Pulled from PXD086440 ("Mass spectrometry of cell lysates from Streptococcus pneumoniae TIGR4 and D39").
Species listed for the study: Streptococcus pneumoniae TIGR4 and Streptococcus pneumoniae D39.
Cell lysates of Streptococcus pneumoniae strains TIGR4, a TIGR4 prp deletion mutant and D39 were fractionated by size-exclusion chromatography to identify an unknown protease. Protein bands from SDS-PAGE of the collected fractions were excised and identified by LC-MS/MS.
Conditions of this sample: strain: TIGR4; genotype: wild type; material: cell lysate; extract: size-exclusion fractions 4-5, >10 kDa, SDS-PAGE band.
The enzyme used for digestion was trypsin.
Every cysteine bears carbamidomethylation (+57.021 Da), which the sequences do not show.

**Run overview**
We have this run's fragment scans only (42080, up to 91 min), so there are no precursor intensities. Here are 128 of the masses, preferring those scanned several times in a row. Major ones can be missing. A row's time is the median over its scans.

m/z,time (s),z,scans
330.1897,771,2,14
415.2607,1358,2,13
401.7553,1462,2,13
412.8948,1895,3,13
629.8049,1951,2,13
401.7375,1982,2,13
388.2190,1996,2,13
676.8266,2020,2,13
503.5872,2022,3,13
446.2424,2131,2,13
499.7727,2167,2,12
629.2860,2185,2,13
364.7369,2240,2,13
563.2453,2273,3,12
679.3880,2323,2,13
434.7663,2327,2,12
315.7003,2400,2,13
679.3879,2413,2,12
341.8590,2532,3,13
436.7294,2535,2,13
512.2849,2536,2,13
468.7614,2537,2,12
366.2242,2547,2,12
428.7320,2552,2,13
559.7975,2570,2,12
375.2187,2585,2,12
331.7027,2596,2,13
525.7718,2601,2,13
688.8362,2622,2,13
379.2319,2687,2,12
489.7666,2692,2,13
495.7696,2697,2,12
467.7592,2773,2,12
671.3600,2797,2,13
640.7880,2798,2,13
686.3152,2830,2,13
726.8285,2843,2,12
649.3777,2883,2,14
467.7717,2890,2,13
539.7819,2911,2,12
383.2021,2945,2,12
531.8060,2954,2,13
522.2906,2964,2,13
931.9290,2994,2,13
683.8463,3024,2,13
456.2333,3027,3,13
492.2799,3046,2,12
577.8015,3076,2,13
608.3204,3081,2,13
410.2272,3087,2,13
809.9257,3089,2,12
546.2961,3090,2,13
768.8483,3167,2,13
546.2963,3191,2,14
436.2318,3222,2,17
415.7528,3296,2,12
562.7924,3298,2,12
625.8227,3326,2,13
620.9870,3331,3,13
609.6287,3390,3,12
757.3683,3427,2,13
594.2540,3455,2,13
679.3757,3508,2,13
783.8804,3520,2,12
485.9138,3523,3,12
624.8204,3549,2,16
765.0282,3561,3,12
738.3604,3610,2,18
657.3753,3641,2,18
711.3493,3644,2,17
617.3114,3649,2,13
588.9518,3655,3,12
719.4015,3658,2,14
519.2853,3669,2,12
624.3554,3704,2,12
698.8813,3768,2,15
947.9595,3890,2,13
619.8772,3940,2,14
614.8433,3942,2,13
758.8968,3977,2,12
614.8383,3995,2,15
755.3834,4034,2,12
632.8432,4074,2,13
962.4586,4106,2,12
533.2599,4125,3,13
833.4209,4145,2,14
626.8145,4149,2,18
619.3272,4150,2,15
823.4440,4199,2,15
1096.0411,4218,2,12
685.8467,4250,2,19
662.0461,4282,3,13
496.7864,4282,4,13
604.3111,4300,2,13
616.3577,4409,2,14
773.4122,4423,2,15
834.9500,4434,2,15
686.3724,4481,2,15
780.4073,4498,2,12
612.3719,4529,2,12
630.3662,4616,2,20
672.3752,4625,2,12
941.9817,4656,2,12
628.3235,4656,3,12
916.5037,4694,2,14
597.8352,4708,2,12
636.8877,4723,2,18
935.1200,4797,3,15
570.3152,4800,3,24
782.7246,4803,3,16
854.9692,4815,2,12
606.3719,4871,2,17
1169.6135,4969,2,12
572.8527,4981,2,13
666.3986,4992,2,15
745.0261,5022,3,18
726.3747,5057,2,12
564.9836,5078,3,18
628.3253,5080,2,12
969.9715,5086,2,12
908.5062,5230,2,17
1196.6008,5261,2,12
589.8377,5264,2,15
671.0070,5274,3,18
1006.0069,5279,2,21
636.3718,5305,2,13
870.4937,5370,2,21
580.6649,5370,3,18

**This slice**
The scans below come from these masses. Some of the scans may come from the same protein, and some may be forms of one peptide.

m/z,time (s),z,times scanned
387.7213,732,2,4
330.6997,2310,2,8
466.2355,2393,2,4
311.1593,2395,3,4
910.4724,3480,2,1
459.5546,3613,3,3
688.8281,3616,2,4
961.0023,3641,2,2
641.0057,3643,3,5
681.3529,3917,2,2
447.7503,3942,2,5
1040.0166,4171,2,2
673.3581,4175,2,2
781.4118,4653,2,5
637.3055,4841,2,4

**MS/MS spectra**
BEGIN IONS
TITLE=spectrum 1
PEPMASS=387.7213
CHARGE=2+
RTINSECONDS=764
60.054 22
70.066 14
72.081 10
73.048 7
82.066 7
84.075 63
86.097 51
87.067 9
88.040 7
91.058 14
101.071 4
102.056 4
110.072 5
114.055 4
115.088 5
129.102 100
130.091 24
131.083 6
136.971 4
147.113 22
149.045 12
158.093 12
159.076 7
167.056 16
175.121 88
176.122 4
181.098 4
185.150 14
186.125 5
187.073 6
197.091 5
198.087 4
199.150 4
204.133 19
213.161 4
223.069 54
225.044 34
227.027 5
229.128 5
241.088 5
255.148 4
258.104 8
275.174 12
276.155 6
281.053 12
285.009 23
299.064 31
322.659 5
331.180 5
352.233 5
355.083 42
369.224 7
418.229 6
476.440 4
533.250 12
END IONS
Fragment annotation: -
Ranked matches: none found

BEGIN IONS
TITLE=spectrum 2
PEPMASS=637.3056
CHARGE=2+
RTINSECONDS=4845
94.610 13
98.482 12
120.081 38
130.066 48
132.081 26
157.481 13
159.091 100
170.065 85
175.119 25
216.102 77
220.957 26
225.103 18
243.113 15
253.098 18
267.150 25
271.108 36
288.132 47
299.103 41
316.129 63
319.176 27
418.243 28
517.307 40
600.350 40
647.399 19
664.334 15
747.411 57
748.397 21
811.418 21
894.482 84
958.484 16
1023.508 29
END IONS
Fragment annotation:
175.119: y1 +R
319.176: y3 +SG
418.243: y4 +V
517.307: y5 +V
664.334: y6 +M(+15.99)
811.418: y7 +F
958.484: y8 +F
316.129: b2 +WE
600.350: y6-CH4SO
747.411: y7-CH4SO
894.482: y8-CH4SO
288.132: a2
120.081: imm. F
159.091: imm. W
Ranked matches:
* WEFFM(+15.99)VVSGR	very high, 99%

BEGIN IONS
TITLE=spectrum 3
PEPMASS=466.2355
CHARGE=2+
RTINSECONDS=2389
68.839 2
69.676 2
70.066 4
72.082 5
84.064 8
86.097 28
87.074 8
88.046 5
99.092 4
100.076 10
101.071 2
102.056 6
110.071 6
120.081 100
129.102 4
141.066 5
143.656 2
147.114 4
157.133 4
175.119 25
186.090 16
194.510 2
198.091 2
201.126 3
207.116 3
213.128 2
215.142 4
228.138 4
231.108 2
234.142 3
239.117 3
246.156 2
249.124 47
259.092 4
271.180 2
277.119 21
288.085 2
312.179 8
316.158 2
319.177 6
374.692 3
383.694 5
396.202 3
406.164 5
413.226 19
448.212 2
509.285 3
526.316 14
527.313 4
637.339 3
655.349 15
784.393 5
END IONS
Fragment annotation:
175.119: y1 +R
312.179: y2 +H
413.226: y3 +T
526.316: y4 +L
655.349: y5 +E
784.393: y6 +E
277.119: b2 +FE
406.164: b3 +E
396.202: y3-NH3
509.285: y4-NH3
637.339: y5-H2O
319.177: y5-H2O 2+
383.694: y6-H2O 2+
249.124: a2
239.117: internal TH
259.092: internal EE
86.097: imm. L/I
102.056: imm. E
110.071: imm. H
120.081: imm. F
Ranked matches:
* FEELTHR	very high, 99%

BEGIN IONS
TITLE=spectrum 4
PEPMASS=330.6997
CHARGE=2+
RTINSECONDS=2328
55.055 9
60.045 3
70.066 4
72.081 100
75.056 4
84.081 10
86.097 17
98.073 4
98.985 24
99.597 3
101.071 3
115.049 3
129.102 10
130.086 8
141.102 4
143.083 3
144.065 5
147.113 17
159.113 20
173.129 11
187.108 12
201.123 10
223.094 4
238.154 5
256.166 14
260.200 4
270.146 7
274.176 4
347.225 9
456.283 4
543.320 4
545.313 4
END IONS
Fragment annotation: -
Ranked matches: not identified

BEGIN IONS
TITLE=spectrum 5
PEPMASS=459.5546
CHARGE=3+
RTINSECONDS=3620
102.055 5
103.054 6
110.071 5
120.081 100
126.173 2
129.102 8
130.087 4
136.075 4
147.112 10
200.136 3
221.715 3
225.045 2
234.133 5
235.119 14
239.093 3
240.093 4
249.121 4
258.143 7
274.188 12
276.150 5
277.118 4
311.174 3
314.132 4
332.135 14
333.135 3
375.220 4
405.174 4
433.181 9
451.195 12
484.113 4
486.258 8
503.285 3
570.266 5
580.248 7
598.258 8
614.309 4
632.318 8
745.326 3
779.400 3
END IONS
Fragment annotation:
147.112: y1 +K
276.150: y2 +E
375.220: y3 +V
503.285: y4 +Q
632.318: y5 +E
779.400: y6 +F
235.119: b2 +HP
451.195: b4 +DT
598.258: b5 +F
745.326: b6 +F
129.102: y1-H2O
130.087: y1-NH3
258.143: y2-H2O
486.258: y4-NH3
614.309: y5-H2O
332.135: b3-H2O
433.181: b4-H2O
580.248: b5-H2O
570.266: a5
249.121: internal TF
277.118: internal FE
314.132: internal PDT
405.174: internal FEQ
102.055: imm. E
110.071: imm. H
120.081: imm. F
Ranked matches:
* HPDTFFEQVEK	very high, 99%

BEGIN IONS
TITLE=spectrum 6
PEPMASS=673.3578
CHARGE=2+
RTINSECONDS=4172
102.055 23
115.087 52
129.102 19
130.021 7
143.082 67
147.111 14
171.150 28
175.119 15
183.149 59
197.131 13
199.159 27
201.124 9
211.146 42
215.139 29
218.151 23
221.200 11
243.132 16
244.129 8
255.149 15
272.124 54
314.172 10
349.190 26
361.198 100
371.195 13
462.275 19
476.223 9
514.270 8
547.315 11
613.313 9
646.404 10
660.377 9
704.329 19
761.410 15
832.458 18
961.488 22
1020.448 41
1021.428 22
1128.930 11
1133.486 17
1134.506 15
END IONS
Fragment annotation:
147.111: y1 +K
218.151: y2 +A
349.190: y3 +M
462.275: y4 +L
646.404: y6 +AI
761.410: y7 +D
832.458: y8 +A
961.488: y9 +E
143.082: b2 +AA
272.124: b3 +E
129.102: y1-H2O
201.124: y2-NH3
115.087: a2
244.129: a3
314.172: internal AEI
371.195: internal ADAI
102.055: imm. E
Ranked matches:
* AAEIEADAILMAK	very high, 99%

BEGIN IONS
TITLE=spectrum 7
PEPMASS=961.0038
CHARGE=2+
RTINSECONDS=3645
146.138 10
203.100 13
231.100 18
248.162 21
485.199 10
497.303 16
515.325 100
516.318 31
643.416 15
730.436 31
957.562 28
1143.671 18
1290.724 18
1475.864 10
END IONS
Fragment annotation:
248.162: y2 +TK
515.325: y5 +PGI
643.416: y6 +K
730.436: y7 +S
957.562: y9 +NI
1143.671: y11 +SV
1290.724: y12 +F
231.100: b2 +TE
497.303: y5-H2O
485.199: b5-H2O
203.100: a2
Ranked matches:
* TENTGQFSVNISKPGITK	high, 90%

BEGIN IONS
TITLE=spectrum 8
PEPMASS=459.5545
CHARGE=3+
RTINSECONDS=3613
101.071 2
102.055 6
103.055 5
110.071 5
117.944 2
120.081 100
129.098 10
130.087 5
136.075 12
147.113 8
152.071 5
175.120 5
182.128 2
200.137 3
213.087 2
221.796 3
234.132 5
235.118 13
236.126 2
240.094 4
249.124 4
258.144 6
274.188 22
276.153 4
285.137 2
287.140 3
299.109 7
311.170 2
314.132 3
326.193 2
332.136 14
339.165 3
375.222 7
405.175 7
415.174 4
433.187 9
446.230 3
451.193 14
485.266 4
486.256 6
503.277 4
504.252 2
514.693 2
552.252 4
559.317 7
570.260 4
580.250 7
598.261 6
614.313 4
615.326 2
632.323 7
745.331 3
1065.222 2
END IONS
Same precursor as scan 5 and at about the same time. The peaks in common include that scan's b4, b5, b6, y1, y2, y3, y4 and y5.
Fragment annotation:
147.113: y1 +K
276.153: y2 +E
375.222: y3 +V
503.277: y4 +Q
632.323: y5 +E
235.118: b2 +HP
451.193: b4 +DT
598.261: b5 +F
745.331: b6 +F
130.087: y1-NH3
258.144: y2-H2O
485.266: y4-H2O
486.256: y4-NH3
614.313: y5-H2O
332.136: b3-H2O
433.187: b4-H2O
580.250: b5-H2O
213.087: internal PD
249.124: internal TF
314.132: internal PDT
405.175: internal FEQ
101.071: imm. Q
102.055: imm. E
110.071: imm. H
120.081: imm. F
Ranked matches:
* HPDTFFEQVEK	very high, 99%

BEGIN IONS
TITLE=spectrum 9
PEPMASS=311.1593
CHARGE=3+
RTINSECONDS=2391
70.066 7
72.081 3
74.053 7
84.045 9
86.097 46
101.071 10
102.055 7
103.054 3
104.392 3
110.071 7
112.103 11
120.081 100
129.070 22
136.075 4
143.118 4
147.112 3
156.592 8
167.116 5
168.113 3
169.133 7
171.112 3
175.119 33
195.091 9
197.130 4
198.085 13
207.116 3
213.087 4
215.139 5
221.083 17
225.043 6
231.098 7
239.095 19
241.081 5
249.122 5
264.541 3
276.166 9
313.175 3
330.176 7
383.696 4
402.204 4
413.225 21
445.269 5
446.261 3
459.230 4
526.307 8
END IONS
The same neutral mass as scan 3, in a different charge state and at about the same time. The peaks in common include that scan's y1, y3 and y4.
Fragment annotation:
175.119: y1 +R
156.592: y2 2+ +H
413.225: y3 +T
207.116: y3 2+
526.307: y4 +L
383.696: y6-H2O 2+
249.122: a2
215.139: internal LT
84.045: imm. E-H2O
86.097: imm. L/I
102.055: imm. E
110.071: imm. H
120.081: imm. F
Ranked matches:
* FEELTHR	high, 90%

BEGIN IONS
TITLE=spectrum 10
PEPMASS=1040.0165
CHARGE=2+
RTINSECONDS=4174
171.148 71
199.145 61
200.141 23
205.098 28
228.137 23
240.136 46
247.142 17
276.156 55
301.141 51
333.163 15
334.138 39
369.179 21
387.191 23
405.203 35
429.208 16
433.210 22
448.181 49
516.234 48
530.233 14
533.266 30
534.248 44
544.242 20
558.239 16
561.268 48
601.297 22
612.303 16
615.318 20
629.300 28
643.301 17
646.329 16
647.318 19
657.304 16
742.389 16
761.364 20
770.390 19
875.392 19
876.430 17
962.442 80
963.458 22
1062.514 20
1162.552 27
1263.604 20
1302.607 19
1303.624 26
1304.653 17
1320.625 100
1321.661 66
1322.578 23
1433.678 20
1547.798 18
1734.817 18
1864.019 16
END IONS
Fragment annotation:
276.156: y2 +KE
405.203: y3 +E
534.248: y4 +E
647.318: y5 +I
761.364: y6 +N
962.442: y8 +SN
1162.552: y10 +TV
1263.604: y11 +T
1320.625: y12 +G
199.145: b2 +VV
646.329: b6
387.191: y3-H2O
516.234: y4-H2O
1302.607: y12-H2O
1303.624: y12-NH3
629.300: b6-NH3
742.389: b7-NH3
171.148: a2
205.098: internal FG
247.142: internal VF
334.138: internal FGE
429.208: internal SNNI
433.210: internal VFGE
448.181: internal FGEN
Ranked matches:
* VVFGENIGTTVSNNIEEKE	very high, 99%

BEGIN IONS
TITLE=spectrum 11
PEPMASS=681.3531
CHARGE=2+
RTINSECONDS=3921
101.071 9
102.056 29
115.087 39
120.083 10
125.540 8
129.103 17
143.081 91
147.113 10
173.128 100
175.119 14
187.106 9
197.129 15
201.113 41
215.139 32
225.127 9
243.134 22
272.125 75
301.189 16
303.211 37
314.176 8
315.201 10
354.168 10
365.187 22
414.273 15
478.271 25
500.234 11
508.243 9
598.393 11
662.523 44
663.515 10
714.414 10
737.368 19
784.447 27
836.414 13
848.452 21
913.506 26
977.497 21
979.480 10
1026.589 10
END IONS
Relative to scan 6, this peptide measures about 15.99 Da heavier. Shared peaks include scan 6's b2, b3 and y1. Shifted by that mass: scan 6's y3 to 365.187, y4 to 478.271, y8 to 848.452, y9 to 977.497.
Fragment annotation:
147.113: y1 +K
365.187: y3 +M(+15.99)A
478.271: y4 +L
848.452: y8
977.497: y9 +E
143.081: b2 +AA
272.125: b3 +E
129.103: y1-H2O
301.189: y3-CH4SO
414.273: y4-CH4SO
598.393: y6-CH4SO
913.506: y9-CH4SO
1026.589: y10-CH4SO
115.087: a2
102.056: imm. E
Ranked matches:
* AAEIEADAILM(+15.99)AK	very high, 99%

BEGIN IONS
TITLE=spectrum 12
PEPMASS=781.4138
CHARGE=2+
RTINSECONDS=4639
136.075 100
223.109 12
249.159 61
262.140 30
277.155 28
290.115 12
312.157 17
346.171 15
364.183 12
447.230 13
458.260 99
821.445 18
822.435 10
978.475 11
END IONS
Fragment annotation:
262.140: y2 +DK
458.260: y4 +PV
821.445: y7 +SYL
277.155: b2 +LY
364.183: b3 +S
346.171: b3-H2O
447.230: b4-H2O
249.159: a2
312.157: internal PVD
136.075: imm. Y
Ranked matches:
* LYSTYLSYLPVDK	high, 90%

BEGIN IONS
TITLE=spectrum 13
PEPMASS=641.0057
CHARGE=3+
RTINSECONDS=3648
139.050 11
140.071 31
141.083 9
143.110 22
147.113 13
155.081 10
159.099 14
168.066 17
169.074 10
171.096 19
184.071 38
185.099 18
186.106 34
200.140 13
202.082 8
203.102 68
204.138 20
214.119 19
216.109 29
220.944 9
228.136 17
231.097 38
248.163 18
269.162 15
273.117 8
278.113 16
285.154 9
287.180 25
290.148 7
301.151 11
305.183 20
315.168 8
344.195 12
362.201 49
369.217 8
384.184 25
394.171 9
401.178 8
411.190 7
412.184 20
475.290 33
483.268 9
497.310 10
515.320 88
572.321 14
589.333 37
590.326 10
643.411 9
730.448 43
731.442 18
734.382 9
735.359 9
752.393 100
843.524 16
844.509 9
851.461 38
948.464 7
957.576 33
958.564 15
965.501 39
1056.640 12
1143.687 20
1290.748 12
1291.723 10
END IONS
The same neutral mass as scan 7, at another charge and at about the same time. Shared peaks include that scan's b2, y2, y5, y6, y7, y9, y11 and y12.
Fragment annotation:
147.113: y1 +K
248.163: y2 +T
515.320: y5 +PGI
643.411: y6 +K
730.448: y7 +S
843.524: y8 +I
957.576: y9 +N
1056.640: y10 +V
1143.687: y11 +S
1290.748: y12 +F
231.097: b2 +TE
497.310: y5-H2O
203.102: a2
301.151: internal SVN
369.217: internal PGIT
401.178: internal NTGQ
Ranked matches:
* TENTGQFSVNISKPGITK	very high, 99%
Probable second peptide in the scan: GSGLNVYNLGTGK, charge 2, m/z 640.34; its peaks: b3 202.082, y3 305.183, b4 315.168, y4 362.201, y5 475.290, y6 589.333, y7 752.393, y8 851.461

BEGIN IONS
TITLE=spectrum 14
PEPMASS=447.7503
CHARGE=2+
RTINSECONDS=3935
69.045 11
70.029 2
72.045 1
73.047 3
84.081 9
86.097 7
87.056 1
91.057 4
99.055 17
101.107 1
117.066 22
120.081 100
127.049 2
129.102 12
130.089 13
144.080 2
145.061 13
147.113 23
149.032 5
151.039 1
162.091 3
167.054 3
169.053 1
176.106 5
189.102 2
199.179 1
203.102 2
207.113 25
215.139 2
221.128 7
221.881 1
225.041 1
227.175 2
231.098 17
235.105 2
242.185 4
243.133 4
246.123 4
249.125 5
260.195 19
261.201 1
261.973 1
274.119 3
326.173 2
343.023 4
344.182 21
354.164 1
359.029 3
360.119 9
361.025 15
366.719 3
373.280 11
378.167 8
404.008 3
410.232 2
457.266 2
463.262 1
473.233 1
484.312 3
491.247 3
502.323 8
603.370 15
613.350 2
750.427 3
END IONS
Fragment annotation:
147.113: y1 +K
260.195: y2 +L
373.280: y3 +L
502.323: y4 +E
603.370: y5 +T
145.061: b2 +GS
129.102: y1-H2O
242.185: y2-H2O
484.312: y4-H2O
366.719: y6-H2O 2+
410.232: y7-H2O 2+
127.049: b2-H2O
274.119: b3-H2O
117.066: a2
199.179: internal LL-CO
203.102: internal TE-CO
207.113: internal SF-CO
215.139: internal EL-CO
221.128: internal FT-CO
227.175: internal LL
231.098: internal TE
235.105: internal SF
243.133: internal EL
249.125: internal FT
326.173: internal TEL-H2O
344.182: internal TEL
378.167: internal FTE
457.266: internal TELL
491.247: internal FTEL
84.081: imm. K-NH3
86.097: imm. L/I
101.107: imm. K
120.081: imm. F
Ranked matches:
* GSFTELLK	very high, 99%

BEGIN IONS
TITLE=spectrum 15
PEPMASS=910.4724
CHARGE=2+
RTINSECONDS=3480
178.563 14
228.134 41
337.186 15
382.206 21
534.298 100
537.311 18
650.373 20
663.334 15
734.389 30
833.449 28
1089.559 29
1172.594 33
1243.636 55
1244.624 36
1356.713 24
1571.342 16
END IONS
Fragment annotation:
534.298: y4
663.334: y5 +E
734.389: y6 +A
833.449: y7 +V
1089.559: y9 +QQ
228.134: b2 +VQ
1172.594: y10-CH4SO
1243.636: y11-CH4SO
1356.713: y12-CH4SO
382.206: b4-H2O
Ranked matches:
* VQTAIAM(+15.99)QQVAEPYVR	high, 90%

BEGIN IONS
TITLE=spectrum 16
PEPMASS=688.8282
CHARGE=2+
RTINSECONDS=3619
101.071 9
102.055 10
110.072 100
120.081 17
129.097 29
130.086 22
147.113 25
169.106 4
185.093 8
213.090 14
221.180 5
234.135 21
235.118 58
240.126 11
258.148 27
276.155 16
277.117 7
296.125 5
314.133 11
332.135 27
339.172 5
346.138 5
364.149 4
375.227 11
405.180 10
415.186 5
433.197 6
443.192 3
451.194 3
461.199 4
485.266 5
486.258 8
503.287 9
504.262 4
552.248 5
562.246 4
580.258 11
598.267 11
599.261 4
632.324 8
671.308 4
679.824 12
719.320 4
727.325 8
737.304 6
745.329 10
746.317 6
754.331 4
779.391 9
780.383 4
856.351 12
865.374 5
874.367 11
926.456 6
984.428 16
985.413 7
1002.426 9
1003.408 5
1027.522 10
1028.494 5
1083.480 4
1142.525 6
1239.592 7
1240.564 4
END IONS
Same neutral mass as scan 5, in a different charge state and at about the same time. Shared peaks include that scan's b5, b6, y1, y2, y3, y4, y5 and y6.
Fragment annotation:
147.113: y1 +K
276.155: y2 +E
375.227: y3 +V
503.287: y4 +Q
632.324: y5 +E
779.391: y6 +F
926.456: y7 +F
1027.522: y8 +T
1142.525: y9 +D
1239.592: y10 +P
235.118: b2 +HP
451.194: b4 +DT
598.267: b5 +F
745.329: b6 +F
874.367: b7 +E
1002.426: b8 +Q
130.086: y1-NH3
258.148: y2-H2O
485.266: y4-H2O
486.258: y4-NH3
332.135: b3-H2O
580.258: b5-H2O
727.325: b6-H2O
856.351: b7-H2O
984.428: b8-H2O
985.413: b8-NH3
1083.480: b9-H2O
679.824: parent-H2O 2+
277.117: internal FE
296.125: internal PDT-H2O
314.133: internal PDT
346.138: internal DTF-H2O
364.149: internal DTF
461.199: internal PDTF
552.248: internal FFEQ
101.071: imm. Q
102.055: imm. E
110.072: imm. H
120.081: imm. F
Ranked matches:
* HPDTFFEQVEK	very high, 99%

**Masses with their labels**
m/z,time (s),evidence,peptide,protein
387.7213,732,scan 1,no label,-
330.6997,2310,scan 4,no label,-
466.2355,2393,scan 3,FEELTHR,pyrH
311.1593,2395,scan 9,FEELTHR,pyrH
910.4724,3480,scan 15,VQTAIAM(+15.99)QQVAEPYVR,pyrH
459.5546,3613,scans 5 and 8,HPDTFFEQVEK,cps4K
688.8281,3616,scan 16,HPDTFFEQVEK,cps4K
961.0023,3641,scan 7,TENTGQFSVNISKPGITK,cps4K
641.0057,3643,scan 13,TENTGQFSVNISKPGITK,cps4K
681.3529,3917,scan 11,AAEIEADAILM(+15.99)AK,pyrH
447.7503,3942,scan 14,GSFTELLK,cps4K
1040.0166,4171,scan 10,VVFGENIGTTVSNNIEEKE,pyrH
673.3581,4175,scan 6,AAEIEADAILMAK,pyrH
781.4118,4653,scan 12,LYSTYLSYLPVDK,cps4K
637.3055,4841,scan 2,WEFFM(+15.99)VVSGR,cps4K

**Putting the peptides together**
- Scans 2, 5, 7, 8, 12, 13, 14 and 16: 5 peptides of Capsular polysaccharide biosynthesis protein Cps4K (cps4K, A0A0H2UNG2). These scans cover residues 266-278, 291-316, 325-334 and 399-409 of its 409 residues.
- Scans 3, 6, 9, 10, 11 and 15: 4 peptides of Uridylate kinase (pyrH, Q04KY1). These scans cover residues 101-116, 150-162, 182-188 and 227-245 of its 245 residues.